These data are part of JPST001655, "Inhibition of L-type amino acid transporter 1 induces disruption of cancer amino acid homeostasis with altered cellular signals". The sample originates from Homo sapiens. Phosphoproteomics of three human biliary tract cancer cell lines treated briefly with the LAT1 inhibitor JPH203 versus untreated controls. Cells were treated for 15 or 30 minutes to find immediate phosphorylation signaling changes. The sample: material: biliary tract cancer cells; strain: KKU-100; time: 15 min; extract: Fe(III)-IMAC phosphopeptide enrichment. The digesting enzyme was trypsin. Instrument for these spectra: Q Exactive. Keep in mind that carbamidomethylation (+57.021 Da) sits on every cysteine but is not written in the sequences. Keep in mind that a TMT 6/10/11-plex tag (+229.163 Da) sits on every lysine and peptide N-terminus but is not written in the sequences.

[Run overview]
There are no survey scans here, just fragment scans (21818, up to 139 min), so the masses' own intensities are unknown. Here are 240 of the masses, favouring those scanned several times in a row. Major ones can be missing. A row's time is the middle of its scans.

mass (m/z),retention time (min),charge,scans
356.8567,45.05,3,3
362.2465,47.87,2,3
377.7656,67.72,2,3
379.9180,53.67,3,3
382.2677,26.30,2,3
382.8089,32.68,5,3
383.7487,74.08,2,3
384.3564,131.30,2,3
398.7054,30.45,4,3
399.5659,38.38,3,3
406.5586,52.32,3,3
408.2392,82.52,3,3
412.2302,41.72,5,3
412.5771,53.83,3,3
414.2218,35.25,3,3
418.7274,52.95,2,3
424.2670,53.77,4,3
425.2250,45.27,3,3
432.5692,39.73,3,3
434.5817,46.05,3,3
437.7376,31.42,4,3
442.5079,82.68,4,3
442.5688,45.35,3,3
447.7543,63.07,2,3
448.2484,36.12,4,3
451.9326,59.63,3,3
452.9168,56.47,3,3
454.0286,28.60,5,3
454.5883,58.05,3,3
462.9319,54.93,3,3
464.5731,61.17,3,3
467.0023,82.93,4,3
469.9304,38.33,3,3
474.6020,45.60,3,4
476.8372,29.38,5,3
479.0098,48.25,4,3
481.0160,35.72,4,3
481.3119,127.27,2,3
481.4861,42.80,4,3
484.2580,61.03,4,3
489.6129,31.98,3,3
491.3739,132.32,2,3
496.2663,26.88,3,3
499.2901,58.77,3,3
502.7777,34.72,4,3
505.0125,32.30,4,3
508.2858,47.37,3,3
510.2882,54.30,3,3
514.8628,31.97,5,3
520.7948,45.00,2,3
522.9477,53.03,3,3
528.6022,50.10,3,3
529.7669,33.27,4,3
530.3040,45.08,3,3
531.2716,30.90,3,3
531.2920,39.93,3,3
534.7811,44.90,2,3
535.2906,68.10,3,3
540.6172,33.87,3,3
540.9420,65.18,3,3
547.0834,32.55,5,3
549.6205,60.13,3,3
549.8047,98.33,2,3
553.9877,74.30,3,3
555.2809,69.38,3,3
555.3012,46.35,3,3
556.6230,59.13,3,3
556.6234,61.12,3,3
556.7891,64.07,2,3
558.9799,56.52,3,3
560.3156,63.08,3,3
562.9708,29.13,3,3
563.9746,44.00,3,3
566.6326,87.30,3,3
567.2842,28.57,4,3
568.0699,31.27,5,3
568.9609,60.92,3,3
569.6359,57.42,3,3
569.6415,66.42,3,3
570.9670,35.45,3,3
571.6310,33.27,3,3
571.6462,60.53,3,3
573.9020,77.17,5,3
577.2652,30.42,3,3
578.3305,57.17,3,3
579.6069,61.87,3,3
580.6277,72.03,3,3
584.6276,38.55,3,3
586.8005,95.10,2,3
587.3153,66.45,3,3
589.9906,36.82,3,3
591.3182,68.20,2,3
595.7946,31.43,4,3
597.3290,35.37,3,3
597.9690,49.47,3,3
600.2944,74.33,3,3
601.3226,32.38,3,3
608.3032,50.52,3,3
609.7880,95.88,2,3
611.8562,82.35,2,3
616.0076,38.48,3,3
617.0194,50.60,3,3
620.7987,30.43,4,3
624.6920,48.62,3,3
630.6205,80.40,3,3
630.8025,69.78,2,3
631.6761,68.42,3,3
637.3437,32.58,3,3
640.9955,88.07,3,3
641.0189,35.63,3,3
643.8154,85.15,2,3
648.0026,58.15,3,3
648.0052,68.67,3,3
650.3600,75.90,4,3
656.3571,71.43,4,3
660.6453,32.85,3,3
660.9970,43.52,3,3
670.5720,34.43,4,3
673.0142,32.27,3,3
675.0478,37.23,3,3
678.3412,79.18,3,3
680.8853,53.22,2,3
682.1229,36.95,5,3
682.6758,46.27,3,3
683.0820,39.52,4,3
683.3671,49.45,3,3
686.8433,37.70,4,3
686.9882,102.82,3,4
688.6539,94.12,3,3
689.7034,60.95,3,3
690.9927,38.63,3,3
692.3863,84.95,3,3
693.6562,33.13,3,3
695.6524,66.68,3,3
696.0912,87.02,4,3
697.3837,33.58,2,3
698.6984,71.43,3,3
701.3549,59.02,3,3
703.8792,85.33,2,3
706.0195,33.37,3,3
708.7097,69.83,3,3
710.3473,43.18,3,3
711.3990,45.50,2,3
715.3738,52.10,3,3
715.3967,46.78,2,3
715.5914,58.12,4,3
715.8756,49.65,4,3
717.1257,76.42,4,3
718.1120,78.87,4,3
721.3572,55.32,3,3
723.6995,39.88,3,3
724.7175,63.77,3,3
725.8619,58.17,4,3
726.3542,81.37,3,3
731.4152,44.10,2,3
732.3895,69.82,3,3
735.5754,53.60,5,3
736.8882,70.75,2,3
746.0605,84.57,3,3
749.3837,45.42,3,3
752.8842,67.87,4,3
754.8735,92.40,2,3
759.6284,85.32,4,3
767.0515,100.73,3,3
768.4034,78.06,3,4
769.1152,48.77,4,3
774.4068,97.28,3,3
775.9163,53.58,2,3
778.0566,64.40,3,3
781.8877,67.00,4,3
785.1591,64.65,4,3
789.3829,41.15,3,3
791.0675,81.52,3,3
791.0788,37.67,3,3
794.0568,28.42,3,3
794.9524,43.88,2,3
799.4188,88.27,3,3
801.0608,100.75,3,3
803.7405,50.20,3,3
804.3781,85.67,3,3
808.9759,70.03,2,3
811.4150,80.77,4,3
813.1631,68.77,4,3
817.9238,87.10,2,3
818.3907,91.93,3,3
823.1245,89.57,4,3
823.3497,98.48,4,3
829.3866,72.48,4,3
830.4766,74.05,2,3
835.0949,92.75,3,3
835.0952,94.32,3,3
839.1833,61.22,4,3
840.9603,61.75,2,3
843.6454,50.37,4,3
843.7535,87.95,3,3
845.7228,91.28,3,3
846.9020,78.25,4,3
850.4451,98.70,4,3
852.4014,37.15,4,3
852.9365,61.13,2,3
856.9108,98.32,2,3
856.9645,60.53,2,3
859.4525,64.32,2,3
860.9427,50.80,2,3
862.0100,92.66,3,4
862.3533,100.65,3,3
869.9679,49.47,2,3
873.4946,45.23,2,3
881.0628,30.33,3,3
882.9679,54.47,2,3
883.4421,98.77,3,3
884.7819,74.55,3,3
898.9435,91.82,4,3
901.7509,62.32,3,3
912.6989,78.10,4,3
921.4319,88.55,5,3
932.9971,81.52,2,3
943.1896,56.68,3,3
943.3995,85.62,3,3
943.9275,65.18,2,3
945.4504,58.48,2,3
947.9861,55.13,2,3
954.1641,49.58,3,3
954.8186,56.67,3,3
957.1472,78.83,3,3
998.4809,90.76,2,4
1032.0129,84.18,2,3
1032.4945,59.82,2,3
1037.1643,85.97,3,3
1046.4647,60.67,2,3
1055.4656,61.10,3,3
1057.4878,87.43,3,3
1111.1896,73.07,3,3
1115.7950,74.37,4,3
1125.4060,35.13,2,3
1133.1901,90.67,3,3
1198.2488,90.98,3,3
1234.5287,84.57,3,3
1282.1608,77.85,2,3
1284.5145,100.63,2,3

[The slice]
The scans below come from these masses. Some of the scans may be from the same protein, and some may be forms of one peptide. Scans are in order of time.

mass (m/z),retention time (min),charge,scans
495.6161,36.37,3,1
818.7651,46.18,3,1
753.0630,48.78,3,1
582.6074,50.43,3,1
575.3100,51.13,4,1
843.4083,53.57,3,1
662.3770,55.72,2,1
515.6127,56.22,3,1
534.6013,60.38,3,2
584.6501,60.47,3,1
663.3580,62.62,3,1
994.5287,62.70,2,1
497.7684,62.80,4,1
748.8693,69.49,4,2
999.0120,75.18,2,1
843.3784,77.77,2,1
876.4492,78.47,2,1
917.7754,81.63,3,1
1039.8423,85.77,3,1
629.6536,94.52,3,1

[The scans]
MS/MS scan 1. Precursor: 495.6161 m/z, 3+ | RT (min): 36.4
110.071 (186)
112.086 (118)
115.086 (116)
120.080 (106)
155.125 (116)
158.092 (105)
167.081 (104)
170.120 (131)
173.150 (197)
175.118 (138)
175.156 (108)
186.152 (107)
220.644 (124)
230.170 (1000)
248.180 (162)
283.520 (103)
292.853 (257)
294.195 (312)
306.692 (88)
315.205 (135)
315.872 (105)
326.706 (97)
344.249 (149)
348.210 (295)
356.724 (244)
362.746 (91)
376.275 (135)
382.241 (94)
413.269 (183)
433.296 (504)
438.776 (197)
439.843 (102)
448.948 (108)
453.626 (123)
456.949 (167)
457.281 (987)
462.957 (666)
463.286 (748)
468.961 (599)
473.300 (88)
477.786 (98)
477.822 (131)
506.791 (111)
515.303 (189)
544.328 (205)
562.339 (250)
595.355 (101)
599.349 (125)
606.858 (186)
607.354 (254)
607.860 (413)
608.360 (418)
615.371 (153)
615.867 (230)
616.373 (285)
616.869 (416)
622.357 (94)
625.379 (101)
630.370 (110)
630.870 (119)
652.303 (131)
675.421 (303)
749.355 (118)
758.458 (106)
ID: RSRT(ph)LEGK
How sure: 98%
Close rivals: none
From: Negative elongation factor E (NELFE, P18615)
Assignments: immonium R-NH3 (112.086), intact tag (230.170), b3-NH3++ (306.692), b3++ (315.205), b4-H3PO4++ (356.724), y1 (376.275), b5-H3PO4++ (413.269), y2 (433.296), precursor-H3PO4+++ (462.957), b2 (473.300), b6-H3PO4++ (477.786), y3-H2O (544.328), y3 (562.339), y4 (675.421), y5-H3PO4 (758.458)

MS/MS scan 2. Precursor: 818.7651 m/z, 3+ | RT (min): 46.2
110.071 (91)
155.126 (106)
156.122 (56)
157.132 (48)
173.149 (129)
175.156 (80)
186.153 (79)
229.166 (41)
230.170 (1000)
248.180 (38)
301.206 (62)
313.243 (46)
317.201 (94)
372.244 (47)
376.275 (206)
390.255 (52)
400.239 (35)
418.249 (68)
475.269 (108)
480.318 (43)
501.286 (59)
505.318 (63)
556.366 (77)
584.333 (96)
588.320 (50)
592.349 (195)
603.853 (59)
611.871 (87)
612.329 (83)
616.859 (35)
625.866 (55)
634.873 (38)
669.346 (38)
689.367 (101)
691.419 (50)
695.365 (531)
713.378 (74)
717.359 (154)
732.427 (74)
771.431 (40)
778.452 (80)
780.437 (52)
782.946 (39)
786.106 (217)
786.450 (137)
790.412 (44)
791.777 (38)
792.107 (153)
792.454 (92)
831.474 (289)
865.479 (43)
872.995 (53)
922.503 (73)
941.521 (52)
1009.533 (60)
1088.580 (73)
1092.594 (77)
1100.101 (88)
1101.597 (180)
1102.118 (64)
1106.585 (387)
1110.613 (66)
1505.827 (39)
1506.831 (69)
ID: STGHT(ph)PTKPSGSSVSEK
How sure: 98%
Close rivals: none
From: Nuclear receptor coactivator 7 (NCOA7, Q8NI08)
Assignments: immonium H (110.071), intact tag (230.170), b1 (317.201), y1 (376.275), a2 (390.255), b2-H2O (400.239), b2 (418.249), b3 (475.269), y2 (505.318), int PTK (556.366), a4 (584.333), y3 (592.349), b4 (612.329), b8-H3PO4++ (625.866), y4 (691.419), b5-H3PO4 (695.365), y10++ (732.427), y5 (778.452), y11++ (782.946), precursor-H3PO4+++ (786.106), y12++ (831.474), y6 (865.479), y13-H3PO4++ (872.995), y7 (922.503), y14-H3PO4++ (941.521), y8 (1009.533), y9-H2O (1088.580), y9 (1106.585)

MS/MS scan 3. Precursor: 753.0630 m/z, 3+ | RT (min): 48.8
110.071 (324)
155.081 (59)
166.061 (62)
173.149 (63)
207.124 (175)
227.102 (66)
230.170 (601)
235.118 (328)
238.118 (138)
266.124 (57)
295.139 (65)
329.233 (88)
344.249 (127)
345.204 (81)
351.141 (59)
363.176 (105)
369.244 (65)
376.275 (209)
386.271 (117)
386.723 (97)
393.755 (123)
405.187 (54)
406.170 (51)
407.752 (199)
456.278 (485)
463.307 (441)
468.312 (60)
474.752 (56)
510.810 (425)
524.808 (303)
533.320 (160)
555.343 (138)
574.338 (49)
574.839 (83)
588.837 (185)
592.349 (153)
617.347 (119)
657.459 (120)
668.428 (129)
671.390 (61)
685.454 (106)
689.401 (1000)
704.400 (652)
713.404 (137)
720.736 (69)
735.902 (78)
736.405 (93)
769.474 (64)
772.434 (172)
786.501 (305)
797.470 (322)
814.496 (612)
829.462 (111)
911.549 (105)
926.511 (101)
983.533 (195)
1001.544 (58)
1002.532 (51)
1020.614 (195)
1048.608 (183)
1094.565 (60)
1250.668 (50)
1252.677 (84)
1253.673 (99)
ID: RVSLEPHQGPGT(ph)PESK
How sure: 99%
Close rivals: none
From: Nuclear mitotic apparatus protein 1 (NUMA1, Q14980)
Assignments: immonium H (110.071), int GP (155.081), int PH-CO (207.124), int EP (227.102), intact tag (230.170), int PH (235.118), int HQ (266.124), y4++ (345.204), int PHQ (363.176), y1 (376.275), b1 (386.271), y5-H3PO4++ (386.723), b5++ (407.752), b6++ (456.278), y2 (463.307), b2-NH3 (468.312), b7++ (524.808), b3-NH3 (555.343), y3-H2O (574.338), b8++ (588.837), y3 (592.349), b9++ (617.347), a4 (657.459), b4-NH3 (668.428), y4-H2O (671.390), b4 (685.454), y4 (689.401), b12-H3PO4++ (735.902), b12-H3PO4++ M+1 (736.405), y5-H3PO4 (772.434), a5 (786.501), b5-NH3 (797.470), b5 (814.496), y6-H3PO4 (829.462), b6 (911.549), y7-H3PO4 (926.511), y8-H3PO4 (983.533), a7 (1020.614), b7 (1048.608)

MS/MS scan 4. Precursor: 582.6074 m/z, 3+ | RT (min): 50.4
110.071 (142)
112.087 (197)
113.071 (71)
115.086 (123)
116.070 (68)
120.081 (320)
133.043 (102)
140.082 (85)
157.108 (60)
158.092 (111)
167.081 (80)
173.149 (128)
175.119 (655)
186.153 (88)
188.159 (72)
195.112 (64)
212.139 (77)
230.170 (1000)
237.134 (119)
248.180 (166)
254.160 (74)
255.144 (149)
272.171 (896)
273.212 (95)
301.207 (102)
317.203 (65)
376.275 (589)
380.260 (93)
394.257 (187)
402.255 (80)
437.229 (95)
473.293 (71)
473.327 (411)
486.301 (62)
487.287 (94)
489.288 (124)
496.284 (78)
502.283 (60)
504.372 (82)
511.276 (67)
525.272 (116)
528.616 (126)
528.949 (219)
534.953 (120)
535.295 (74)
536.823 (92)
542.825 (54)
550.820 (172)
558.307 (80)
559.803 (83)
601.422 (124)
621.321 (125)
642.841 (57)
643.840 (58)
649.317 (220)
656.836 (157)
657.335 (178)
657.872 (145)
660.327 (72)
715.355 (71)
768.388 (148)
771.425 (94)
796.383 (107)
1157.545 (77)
ID: ATSCFPRPM(ox)T(ph)PR
How sure: 99%
Close rivals: none
From: Nuclear mitotic apparatus protein 1 (NUMA1, Q14980)
Assignments: immonium R-NH3 (112.087), immonium F (120.081), immonium C(cam) (133.043), y1-H2O (157.108), y1-NH3 (158.092), y1 (175.119), intact tag (230.170), y2-H2O (254.160), y2-NH3 (255.144), y2 (272.171), a1 (273.212), b1 (301.207), b2 (402.255), b3 (489.288), b7++ (525.272), a4 (621.321), b4 (649.317), a5 (768.388), b5 (796.383)

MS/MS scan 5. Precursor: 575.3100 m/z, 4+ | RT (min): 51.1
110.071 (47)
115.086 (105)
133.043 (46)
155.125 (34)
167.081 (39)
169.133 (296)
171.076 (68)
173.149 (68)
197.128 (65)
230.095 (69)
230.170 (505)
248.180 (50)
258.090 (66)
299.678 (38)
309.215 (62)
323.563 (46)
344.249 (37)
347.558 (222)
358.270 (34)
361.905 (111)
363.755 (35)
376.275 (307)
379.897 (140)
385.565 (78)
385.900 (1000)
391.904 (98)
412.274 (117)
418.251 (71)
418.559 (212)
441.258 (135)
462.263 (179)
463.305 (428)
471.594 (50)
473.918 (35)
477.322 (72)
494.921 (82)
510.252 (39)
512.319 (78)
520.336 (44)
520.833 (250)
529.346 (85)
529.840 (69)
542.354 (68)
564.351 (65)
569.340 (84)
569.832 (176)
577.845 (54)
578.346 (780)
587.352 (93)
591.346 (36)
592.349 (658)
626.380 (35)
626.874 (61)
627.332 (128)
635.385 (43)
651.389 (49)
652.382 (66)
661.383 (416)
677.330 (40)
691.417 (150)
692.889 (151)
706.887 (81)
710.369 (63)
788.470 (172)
ID: RKLS(ph)DDPCPVESK
How sure: 99%
Close rivals: none
From: Mediator of RNA polymerase II transcription subunit 14 (MED14, O60244)
Assignments: immonium C(cam) (133.043), intact tag (230.170), b2-NH3++ (363.755), y1 (376.275), b6+++ (418.559), y2 (463.305), b5-H3PO4++ (520.833), b6-H3PO4++ (578.346), y3 (592.349), b7-H3PO4++ (626.874), b6++ (627.332), y4 (691.417), b8-H3PO4++ (706.887), y5 (788.470)

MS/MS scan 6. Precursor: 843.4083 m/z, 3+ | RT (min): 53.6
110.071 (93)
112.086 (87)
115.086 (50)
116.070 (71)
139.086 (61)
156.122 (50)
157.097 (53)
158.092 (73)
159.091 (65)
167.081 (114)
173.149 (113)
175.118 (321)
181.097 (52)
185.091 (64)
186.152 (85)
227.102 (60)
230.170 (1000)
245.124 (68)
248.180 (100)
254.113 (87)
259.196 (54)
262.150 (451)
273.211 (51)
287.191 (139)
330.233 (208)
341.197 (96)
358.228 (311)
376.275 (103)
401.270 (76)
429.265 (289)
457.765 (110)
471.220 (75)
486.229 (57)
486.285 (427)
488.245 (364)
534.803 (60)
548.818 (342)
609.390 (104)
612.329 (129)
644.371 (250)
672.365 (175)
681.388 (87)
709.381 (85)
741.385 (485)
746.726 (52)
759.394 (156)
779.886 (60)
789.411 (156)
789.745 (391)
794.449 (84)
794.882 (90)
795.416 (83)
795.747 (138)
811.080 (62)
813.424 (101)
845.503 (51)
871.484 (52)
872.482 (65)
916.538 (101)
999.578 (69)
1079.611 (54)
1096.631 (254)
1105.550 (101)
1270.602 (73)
ID: GAAGWSPSS(ph)SGNPM(ox)AKPESR
How sure: 30%
Close rivals: GAAGWSPS(ph)SSGNPM(ox)AKPESR (30%); GAAGWSPSSS(ph)GNPM(ox)AKPESR (25%); GAAGWS(ph)PSSSGNPM(ox)AKPESR (10%)
The doubt is over which residue is modified.
From: Peroxynitrite isomerase THAP4 (THAP4, Q8WY91)
Assignments under the best match: immonium R-NH3 (112.086), int SP-CO (157.097), y1-NH3 (158.092), immonium W (159.091), int SP-H2O (167.081), y1 (175.118), int SP (185.091), int PE (227.102), intact tag (230.170), y2-NH3 (245.124), a1 (259.196), y2 (262.150), b1 (287.191), a2 (330.233), b2 (358.228), a3 (401.270), b3 (429.265), y4-NH3 (471.220), b4 (486.285), y4 (488.245), a5 (644.371), b5 (672.365), b6-H2O (741.385), b6 (759.394), y5 (845.503), y6 (916.538), y7-CH4SO (999.578), y8-CH4SO (1096.631), b12-H3PO4 (1270.602)

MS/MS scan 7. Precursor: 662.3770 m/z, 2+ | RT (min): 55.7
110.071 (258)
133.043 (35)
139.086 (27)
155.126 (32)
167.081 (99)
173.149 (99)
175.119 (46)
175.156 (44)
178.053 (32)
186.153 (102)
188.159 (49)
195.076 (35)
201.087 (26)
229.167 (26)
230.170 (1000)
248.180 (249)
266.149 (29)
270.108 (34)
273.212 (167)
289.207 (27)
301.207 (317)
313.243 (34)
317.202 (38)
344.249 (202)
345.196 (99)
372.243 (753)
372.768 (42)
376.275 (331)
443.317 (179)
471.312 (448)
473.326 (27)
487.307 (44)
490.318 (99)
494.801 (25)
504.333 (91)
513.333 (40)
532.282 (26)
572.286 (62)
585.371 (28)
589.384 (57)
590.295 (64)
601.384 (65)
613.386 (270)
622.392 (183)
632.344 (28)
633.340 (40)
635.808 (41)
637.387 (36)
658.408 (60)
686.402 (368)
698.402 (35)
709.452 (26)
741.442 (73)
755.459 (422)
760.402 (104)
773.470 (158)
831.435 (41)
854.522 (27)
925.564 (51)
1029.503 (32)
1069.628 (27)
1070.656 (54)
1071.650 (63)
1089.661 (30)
ID: AAVPS(ph)VNK
How sure: 99%
Close rivals: none
From: Protein MANBAL (MANBAL, Q9NQG1)
Assignments: intact tag (230.170), a1 (273.212), b1 (301.207), a2 (344.249), b2 (372.243), y1 (376.275), a3 (443.317), b3 (471.312), y2 (490.318), y3 (589.384), precursor-H3PO4++ (613.386), b5-H3PO4 (637.387), y4-H3PO4 (658.408), y5-H3PO4 (755.459), y6-H3PO4 (854.522), y7-H3PO4 (925.564)

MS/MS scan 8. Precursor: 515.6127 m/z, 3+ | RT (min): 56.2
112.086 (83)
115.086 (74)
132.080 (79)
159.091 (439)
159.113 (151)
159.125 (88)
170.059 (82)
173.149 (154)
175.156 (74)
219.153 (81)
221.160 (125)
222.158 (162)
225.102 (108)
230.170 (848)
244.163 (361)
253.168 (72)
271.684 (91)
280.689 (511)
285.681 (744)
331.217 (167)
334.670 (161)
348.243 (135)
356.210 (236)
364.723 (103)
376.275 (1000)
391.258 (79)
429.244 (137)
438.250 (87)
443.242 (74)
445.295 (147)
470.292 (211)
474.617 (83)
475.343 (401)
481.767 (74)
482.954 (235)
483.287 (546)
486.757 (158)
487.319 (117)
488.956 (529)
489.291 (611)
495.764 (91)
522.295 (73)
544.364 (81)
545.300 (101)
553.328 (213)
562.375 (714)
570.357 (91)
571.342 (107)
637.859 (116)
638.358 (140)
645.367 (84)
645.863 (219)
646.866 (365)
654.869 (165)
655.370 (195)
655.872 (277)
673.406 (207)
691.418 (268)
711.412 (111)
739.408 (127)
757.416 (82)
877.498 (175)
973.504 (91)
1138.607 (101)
ID: TRT(ph)WESVK
How sure: 99%
Close rivals: none
From: ADP-sugar pyrophosphatase (NUDT5, Q9UKK9)
Assignments: immonium R-NH3 (112.086), immonium W (159.091), intact tag (230.170), b2++ (244.163), b3-H3PO4++ (285.681), b1 (331.217), b3++ (334.670), y1 (376.275), b5-H3PO4++ (443.242), b2-NH3 (470.292), y2 (475.343), precursor-H3PO4+++ (482.954), b6-H3PO4++ (486.757), b2 (487.319), y3-H2O (544.364), y3 (562.375), b3-H3PO4 (570.357), y4-H2O (673.406), y4 (691.418), y5 (877.498)

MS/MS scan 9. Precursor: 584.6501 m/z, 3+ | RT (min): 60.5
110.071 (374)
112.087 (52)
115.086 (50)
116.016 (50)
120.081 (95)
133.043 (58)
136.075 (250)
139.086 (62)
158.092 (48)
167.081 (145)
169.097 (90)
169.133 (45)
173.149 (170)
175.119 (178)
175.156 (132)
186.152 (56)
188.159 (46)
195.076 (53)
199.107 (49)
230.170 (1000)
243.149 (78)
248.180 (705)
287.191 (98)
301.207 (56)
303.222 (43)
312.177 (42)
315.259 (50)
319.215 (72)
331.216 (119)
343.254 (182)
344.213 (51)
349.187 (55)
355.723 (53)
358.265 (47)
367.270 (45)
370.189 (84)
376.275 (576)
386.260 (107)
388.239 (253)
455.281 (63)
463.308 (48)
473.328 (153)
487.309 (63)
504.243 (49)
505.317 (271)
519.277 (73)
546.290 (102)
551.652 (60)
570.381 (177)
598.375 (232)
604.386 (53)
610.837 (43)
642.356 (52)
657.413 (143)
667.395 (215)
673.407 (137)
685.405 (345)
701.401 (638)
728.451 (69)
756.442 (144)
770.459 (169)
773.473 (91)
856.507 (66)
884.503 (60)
ID: TGPLSAQPS(ph)VEK
How sure: 99%
Close rivals: none
From: Centromere protein U (CENPU, Q71F23)
Assignments: intact tag (230.170), a1 (303.222), b1 (331.216), y1-H2O (358.265), y1 (376.275), b2 (388.239), y2-H2O (487.309), y2 (505.317), a4 (570.381), b4 (598.375), y3 (604.386), a5 (657.413), b5-H2O (667.395), y4-H3PO4 (673.407), b5 (685.405), a6 (728.451), b6 (756.442), y5-H3PO4 (770.459), a7 (856.507), b7 (884.503)

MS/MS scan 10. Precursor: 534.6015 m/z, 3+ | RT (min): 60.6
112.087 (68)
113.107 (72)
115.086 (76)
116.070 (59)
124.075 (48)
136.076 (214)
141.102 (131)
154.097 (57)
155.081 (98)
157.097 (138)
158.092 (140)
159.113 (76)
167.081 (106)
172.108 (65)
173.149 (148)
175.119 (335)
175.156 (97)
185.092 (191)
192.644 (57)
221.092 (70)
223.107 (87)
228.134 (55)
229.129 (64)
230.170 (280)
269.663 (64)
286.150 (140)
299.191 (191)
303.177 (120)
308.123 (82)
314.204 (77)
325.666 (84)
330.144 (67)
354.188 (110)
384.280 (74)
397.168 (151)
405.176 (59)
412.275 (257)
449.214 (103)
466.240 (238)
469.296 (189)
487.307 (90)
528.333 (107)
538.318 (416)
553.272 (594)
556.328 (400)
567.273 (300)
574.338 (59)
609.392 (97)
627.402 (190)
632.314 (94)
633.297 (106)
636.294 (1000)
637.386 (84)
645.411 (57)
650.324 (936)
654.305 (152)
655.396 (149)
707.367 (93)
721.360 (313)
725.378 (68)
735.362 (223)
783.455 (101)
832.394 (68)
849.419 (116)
ID: unknown

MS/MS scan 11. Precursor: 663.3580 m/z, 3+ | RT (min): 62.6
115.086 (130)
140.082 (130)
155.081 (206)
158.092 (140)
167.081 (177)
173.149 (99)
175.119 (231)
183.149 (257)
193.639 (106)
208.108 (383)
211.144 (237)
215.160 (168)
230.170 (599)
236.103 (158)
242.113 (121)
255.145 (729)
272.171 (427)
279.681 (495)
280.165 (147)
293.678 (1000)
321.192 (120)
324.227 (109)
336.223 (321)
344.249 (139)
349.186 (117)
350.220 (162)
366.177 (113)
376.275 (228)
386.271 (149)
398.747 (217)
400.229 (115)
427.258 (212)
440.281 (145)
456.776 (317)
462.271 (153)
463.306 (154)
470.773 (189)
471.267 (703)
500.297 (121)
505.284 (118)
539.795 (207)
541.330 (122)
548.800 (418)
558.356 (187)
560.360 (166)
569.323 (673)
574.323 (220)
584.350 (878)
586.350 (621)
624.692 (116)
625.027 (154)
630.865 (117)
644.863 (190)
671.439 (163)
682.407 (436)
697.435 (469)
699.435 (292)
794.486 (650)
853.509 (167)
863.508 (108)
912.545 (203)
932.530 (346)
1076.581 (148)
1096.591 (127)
ID: RAELPGSSS(ph)PLLAQPR
How sure: 60%
Close rivals: RAELPGSS(ph)SPLLAQPR (35%)
The doubt is over which residue is modified.
From: Rho GTPase-activating protein 39 (ARHGAP39, Q9C0H5)
Assignments under the best match: int PG (155.081), y1-NH3 (158.092), y1 (175.119), int LP-CO (183.149), b1++ (193.639), int LP (211.144), intact tag (230.170), int PGS (242.113), y2-NH3 (255.145), y2 (272.171), b3++ (293.678), int PLL (324.227), b4++ (350.220), b1 (386.271), b5++ (398.747), y3 (400.229), b6++ (427.258), b2-NH3 (440.281), b7++ (470.773), y4 (471.267), b8-H2O++ (505.284), b9-H3PO4++ (548.800), a3 (558.356), b3-NH3 (569.323), y5 (584.350), b3 (586.350), a4 (671.439), b4-NH3 (682.407), y6 (697.435), b4 (699.435), y7 (794.486), b6 (853.509), y8-H3PO4 (863.508), b9-H3PO4 (1096.591)

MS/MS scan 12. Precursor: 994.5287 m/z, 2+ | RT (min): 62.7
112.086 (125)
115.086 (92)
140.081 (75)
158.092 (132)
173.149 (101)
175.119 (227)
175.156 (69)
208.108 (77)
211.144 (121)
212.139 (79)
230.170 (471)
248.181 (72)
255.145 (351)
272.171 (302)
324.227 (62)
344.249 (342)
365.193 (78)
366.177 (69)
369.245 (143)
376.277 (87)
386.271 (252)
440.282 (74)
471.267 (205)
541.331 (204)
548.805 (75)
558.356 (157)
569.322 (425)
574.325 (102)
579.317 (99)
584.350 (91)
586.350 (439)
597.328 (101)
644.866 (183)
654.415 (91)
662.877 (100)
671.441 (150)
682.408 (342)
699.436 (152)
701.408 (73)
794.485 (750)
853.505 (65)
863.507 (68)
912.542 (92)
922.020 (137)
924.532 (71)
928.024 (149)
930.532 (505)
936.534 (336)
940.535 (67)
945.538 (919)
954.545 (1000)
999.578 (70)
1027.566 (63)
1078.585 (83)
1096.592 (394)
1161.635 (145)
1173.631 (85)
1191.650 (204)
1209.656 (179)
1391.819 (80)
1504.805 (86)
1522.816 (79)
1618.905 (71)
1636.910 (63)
ID: RAELPGSSS(ph)PLLAQPR
How sure: 99%
Close rivals: none
From: Rho GTPase-activating protein 39 (ARHGAP39, Q9C0H5)
Assignments: immonium R-NH3 (112.086), y1-NH3 (158.092), y1 (175.119), int LP (211.144), intact tag (230.170), y2-NH3 (255.145), y2 (272.171), int PLL (324.227), b1 (386.271), b2-NH3 (440.282), y4 (471.267), b9-H3PO4++ (548.805), a3 (558.356), b3-NH3 (569.322), y5 (584.350), b3 (586.350), b10-H3PO4++ (597.328), a4 (671.441), b4-NH3 (682.408), b4 (699.436), y7 (794.485), b6 (853.505), y8-H3PO4 (863.507), a7 (912.542), b7 (940.535), precursor-H3PO4++ (945.538), a8 (999.578), b8 (1027.566), b9-H3PO4 (1096.592), y12-H3PO4 (1191.650), y15-H3PO4 (1504.805), b14-H3PO4 (1618.905)

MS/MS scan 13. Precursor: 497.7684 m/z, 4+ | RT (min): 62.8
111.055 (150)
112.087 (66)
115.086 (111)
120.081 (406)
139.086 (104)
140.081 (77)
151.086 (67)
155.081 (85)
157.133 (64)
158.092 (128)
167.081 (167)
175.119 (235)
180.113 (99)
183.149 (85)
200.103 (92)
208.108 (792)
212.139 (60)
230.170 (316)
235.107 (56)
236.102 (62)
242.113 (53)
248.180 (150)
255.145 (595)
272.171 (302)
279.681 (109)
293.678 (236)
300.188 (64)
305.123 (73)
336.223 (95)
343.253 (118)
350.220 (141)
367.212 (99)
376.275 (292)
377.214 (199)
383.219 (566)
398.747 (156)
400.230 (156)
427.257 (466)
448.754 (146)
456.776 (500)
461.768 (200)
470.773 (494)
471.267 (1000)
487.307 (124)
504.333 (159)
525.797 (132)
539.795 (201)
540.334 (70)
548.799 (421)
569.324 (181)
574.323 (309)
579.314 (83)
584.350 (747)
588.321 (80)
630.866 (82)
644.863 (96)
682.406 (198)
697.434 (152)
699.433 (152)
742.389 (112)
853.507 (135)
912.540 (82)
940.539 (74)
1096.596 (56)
Same neutral mass as scan 12, at another charge and at about the same time. Shared peaks include that scan's b4, b6, b7, y1, y2, y4 and y5.
ID: RAELPGSSS(ph)PLLAQPR
How sure: 80%
Close rivals: RAELPGSS(ph)SPLLAQPR (15%)
The doubt is over which residue is modified.
From: Rho GTPase-activating protein 39 (ARHGAP39, Q9C0H5)
Assignments under the best match: immonium R-NH3 (112.087), int PG (155.081), y1-NH3 (158.092), y1 (175.119), int AQ (200.103), intact tag (230.170), int PGS (242.113), y2-NH3 (255.145), y2 (272.171), b3++ (293.678), b4++ (350.220), b5++ (398.747), y3 (400.230), b6++ (427.257), b7-H2O++ (461.768), b7++ (470.773), y4 (471.267), b9-H3PO4++ (548.799), b3-NH3 (569.324), y5 (584.350), b4-NH3 (682.406), y6 (697.434), b4 (699.433), b6 (853.507), a7 (912.540), b7 (940.539), b9-H3PO4 (1096.596)

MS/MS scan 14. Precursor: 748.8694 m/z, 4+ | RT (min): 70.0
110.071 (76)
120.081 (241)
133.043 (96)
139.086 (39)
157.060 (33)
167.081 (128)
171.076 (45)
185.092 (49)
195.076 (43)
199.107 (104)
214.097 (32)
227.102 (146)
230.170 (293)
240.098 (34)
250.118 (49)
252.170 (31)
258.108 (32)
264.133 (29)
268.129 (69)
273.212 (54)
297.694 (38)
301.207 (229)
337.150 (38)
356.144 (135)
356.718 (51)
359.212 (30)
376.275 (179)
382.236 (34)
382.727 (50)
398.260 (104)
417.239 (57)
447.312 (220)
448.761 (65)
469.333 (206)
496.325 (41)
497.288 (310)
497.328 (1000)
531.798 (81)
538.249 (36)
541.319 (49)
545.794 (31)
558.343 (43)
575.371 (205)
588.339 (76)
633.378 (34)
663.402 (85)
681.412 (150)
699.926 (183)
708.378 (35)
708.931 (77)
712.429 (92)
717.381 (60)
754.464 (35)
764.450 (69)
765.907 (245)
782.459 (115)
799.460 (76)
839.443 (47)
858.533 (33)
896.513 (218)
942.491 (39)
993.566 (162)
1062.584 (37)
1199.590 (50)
ID: APVPSTCSSTFPEELS(ph)PPSHQAK
How sure: 99%
Close rivals: none
From: Nuclear mitotic apparatus protein 1 (NUMA1, Q14980)
Assignments: immonium H (110.071), immonium F (120.081), immonium C(cam) (133.043), int PS-H2O (167.081), int PS (185.092), int PE-CO (199.107), int PE (227.102), intact tag (230.170), a1 (273.212), b1 (301.207), int PEE (356.144), y4++ (356.718), y1 (376.275), b2 (398.260), y2 (447.312), y6++ (448.761), a3 (469.333), y7++ (497.288), b3 (497.328), y8-H3PO4++ (531.798), y3-NH3 (558.343), y3 (575.371), y9-H3PO4++ (588.339), b5-H2O (663.402), b5 (681.412), y4 (712.429), y11-H3PO4++ (717.381), a6 (754.464), b6-H2O (764.450), y12-H3PO4++ (765.907), b6 (782.459), y5 (799.460), y13-H3PO4++ (839.443), y6 (896.513), b7 (942.491), y7 (993.566), y8-H3PO4 (1062.584), b10-H2O (1199.590)

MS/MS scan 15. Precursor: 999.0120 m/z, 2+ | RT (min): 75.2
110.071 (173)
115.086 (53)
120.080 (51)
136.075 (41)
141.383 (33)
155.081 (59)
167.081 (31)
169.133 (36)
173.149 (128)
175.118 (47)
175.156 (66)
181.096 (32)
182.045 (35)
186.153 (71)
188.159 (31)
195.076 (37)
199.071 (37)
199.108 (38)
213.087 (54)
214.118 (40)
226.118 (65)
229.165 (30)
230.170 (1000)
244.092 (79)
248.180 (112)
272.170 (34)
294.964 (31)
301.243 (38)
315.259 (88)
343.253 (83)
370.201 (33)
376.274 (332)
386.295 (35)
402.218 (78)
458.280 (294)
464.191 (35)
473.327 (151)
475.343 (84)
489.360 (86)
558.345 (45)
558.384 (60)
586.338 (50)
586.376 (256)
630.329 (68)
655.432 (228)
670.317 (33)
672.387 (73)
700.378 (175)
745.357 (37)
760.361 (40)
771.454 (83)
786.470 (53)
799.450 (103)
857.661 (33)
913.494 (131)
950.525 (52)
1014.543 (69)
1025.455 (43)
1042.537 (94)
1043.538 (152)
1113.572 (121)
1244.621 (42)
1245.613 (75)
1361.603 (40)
ID: LDQNVNEAMPS(ph)LK
How sure: 99%
Close rivals: none
From: Keratinocyte-associated transmembrane protein 2 (KCT2, Q8NC54) (or a close relative)
Assignments: intact tag (230.170), a1 (315.259), b1 (343.253), y1 (376.274), b2 (458.280), y2 (489.360), a3 (558.345), y3-H3PO4 (558.384), b3 (586.338), y4-H3PO4 (655.432), a4 (672.387), b4 (700.378), a5 (771.454), y5-H3PO4 (786.470), b5 (799.450), b6 (913.494), a7 (1014.543), b7 (1042.537), b8 (1113.572), b9 (1244.621)

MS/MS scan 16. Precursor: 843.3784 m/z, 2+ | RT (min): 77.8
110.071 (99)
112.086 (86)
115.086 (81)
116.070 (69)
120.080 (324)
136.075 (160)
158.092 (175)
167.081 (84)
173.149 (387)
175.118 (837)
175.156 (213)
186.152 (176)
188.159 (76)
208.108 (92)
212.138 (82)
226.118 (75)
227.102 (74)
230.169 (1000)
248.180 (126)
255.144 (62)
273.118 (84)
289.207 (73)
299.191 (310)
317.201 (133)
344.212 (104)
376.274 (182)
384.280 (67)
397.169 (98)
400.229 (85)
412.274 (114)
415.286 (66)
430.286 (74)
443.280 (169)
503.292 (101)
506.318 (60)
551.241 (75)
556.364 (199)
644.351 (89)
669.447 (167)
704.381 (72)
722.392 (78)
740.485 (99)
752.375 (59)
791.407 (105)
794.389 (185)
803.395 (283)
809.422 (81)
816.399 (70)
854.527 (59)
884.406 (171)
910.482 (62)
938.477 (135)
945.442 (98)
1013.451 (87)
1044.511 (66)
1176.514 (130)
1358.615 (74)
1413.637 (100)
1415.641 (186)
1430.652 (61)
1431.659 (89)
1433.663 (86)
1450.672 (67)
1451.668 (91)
ID: S(ph)LYESFVSSSDR
How sure: 90%
Close rivals: none
From: Negative elongation factor E (NELFE, P18615)
Assignments: immonium R-NH3 (112.086), immonium F (120.080), immonium Y (136.075), y1-NH3 (158.092), y1 (175.118), intact tag (230.169), y2-NH3 (273.118), b1 (397.169), b2-H3PO4 (412.274), y5 (551.241), b4-H3PO4 (704.381), b5-H3PO4 (791.407), precursor-H3PO4++ (794.389), y8 (884.406), b6-H3PO4 (938.477), y9 (1013.451), y10 (1176.514)

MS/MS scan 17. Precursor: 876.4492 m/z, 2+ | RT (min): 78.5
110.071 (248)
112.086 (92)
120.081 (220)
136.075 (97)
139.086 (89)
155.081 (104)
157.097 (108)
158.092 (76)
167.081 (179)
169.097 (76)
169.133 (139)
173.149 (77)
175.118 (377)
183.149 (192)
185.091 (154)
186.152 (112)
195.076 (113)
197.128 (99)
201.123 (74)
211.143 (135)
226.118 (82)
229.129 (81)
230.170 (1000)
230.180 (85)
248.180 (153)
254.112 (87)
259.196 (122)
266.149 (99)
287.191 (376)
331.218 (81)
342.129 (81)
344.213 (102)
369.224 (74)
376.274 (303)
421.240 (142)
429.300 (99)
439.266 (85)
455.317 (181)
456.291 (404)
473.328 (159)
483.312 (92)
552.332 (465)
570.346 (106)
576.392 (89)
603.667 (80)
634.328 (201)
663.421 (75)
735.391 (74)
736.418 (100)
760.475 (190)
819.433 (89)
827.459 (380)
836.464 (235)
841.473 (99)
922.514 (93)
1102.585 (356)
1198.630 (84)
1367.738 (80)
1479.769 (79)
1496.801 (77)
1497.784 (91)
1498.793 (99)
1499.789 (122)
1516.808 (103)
ID: not identified

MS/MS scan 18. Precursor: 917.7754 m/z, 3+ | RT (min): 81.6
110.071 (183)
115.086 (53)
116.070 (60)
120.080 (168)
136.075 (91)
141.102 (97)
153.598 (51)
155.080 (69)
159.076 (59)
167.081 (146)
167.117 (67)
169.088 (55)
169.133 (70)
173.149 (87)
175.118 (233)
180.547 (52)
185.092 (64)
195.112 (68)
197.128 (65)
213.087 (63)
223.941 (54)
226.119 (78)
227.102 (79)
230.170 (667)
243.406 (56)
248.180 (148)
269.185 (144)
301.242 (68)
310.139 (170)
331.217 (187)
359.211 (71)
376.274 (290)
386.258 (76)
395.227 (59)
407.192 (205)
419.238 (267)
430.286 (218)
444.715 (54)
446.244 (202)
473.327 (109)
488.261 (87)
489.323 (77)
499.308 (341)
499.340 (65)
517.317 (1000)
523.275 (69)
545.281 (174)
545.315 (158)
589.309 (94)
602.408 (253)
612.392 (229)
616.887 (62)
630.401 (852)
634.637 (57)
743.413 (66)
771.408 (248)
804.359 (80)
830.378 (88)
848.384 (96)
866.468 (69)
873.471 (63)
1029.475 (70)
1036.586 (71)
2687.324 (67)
ID: TVSLPPPDLGTGTDGPAGSDTS(ph)PFR
How sure: 90%
Close rivals: none
From: tRNA (adenine(58)-N(1))-methyltransferase catalytic subunit TRMT61A (TRMT61A, Q96FX7)
Assignments: immonium F (120.080), int GP (155.080), int GT (159.076), int PP-CO (167.117), y1 (175.118), int PD-CO (185.092), int PP (195.112), int PD (213.087), int GPA (226.119), intact tag (230.170), int PPD (310.139), b1 (331.217), int SLPP (395.227), int PPPD (407.192), y3 (419.238), b2 (430.286), y4-H3PO4 (488.261), a3 (489.323), b3-H2O (499.308), b3 (517.317), y5-H3PO4 (589.309), a4 (602.408), b4-H2O (612.392), b4 (630.401), y8-H3PO4 (848.384), b8 (1036.586)

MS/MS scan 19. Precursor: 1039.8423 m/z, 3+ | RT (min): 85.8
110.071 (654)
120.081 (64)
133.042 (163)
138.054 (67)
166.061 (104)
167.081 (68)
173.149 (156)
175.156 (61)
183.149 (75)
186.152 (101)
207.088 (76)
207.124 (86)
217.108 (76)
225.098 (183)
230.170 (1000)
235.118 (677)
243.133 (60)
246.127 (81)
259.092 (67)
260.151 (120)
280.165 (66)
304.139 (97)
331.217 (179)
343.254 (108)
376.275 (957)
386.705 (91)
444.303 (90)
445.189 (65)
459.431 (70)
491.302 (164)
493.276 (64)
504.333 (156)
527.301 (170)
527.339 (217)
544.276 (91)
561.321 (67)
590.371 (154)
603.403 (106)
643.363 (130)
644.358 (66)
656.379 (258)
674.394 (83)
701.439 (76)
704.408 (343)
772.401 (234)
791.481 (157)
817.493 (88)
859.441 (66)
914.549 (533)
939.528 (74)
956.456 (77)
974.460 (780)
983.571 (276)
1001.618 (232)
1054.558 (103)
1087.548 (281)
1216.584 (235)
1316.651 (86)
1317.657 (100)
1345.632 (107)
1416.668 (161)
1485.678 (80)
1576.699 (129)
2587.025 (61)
ID: IGNEESDLEEACILPHS(ph)PINVDK
How sure: 99%
Close rivals: none
From: Putative HERC2-like protein 3 (HERC2P3, Q9BVR0) (or a close relative)
Assignments: immonium H (110.071), immonium C(cam) (133.042), int PH-CO (207.124), intact tag (230.170), int PH (235.118), int LE (243.133), int EE (259.092), b1 (343.254), y1 (376.275), int ESDL (445.189), y2 (491.302), y3 (590.371), b4 (643.363), y4 (704.408), b5 (772.401), y5 (817.493), b6 (859.441), y6 (914.549), b7-H2O (956.456), b7 (974.460), y7-H3PO4 (983.571), b8 (1087.548), b9 (1216.584), b10 (1345.632), b11 (1416.668), b12 (1576.699)

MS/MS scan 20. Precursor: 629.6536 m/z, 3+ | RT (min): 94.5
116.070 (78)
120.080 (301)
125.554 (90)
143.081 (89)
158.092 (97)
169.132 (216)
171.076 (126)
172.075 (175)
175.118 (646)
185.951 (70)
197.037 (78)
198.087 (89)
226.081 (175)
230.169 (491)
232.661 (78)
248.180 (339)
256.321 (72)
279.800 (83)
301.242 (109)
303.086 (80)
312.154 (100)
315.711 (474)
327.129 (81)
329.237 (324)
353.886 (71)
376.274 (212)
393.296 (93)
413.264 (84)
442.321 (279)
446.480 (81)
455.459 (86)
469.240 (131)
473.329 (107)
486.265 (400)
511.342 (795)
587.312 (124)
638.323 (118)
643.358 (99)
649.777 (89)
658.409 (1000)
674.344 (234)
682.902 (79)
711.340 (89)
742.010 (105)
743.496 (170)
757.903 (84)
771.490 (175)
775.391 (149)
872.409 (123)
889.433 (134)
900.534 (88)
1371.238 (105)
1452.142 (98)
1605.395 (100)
ID: VIS(ph)FIENTSTPVDR
How sure: 99%
Close rivals: none
From: TBC1 domain family member 23 (TBC1D23, Q9NUY8)
Assignments: immonium F (120.080), y1-NH3 (158.092), y1 (175.118), intact tag (230.169), a1 (301.242), int PVD (312.154), b1 (329.237), b2 (442.321), y4-NH3 (469.240), y4 (486.265), b3-H3PO4 (511.342), y5 (587.312), b4-H3PO4 (658.409), y6 (674.344), b5-H3PO4 (771.490), y7 (775.391), y8-NH3 (872.409), y8 (889.433), b6-H3PO4 (900.534)

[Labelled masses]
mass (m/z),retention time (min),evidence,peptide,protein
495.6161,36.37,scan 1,RSRT(ph)LEGK,NELFE
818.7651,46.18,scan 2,STGHT(ph)PTKPSGSSVSEK,NCOA7
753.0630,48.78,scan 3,RVSLEPHQGPGT(ph)PESK,NUMA1
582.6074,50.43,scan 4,ATSCFPRPM(ox)T(ph)PR,NUMA1
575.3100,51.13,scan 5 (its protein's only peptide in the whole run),RKLS(ph)DDPCPVESK,MED14 (rests on one peptide)
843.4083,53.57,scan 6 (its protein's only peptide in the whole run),GAAGWSPSS(ph)SGNPM(ox)AKPESR (site uncertain),THAP4 (rests on one peptide)
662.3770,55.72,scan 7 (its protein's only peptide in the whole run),AAVPS(ph)VNK,MANBAL (rests on one peptide)
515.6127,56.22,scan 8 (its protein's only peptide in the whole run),TRT(ph)WESVK,NUDT5 (rests on one peptide)
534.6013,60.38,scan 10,unassigned,-
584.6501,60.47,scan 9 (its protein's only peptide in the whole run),TGPLSAQPS(ph)VEK,CENPU (rests on one peptide)
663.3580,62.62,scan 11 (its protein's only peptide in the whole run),RAELPGSSS(ph)PLLAQPR (site uncertain),ARHGAP39 (rests on one peptide)
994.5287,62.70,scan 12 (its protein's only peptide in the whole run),RAELPGSSS(ph)PLLAQPR,ARHGAP39 (rests on one peptide)
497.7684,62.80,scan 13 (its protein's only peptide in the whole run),RAELPGSSS(ph)PLLAQPR (site uncertain),ARHGAP39 (rests on one peptide)
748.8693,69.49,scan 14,APVPSTCSSTFPEELS(ph)PPSHQAK,NUMA1
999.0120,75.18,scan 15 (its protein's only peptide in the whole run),LDQNVNEAMPS(ph)LK,KCT2 (or a close relative) (rests on one peptide)
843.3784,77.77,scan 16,S(ph)LYESFVSSSDR,NELFE
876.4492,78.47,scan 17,unassigned,-
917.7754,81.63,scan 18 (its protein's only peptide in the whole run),TVSLPPPDLGTGTDGPAGSDTS(ph)PFR,TRMT61A (rests on one peptide)
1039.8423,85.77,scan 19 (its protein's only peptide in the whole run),IGNEESDLEEACILPHS(ph)PINVDK,HERC2P3 (or a close relative) (rests on one peptide)
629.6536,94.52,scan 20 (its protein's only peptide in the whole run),VIS(ph)FIENTSTPVDR,TBC1D23 (rests on one peptide)

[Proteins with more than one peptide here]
- Scans 1 and 16: 2 peptides of Negative elongation factor E (NELFE, P18615). These scans cover residues 88-95 and 131-142 of its 380 residues.
- Scans 3, 4 and 14: 3 peptides of Nuclear mitotic apparatus protein 1 (NUMA1, Q14980). These scans cover residues 154-176, 1989-2004 and 2006-2017 of its 2115 residues.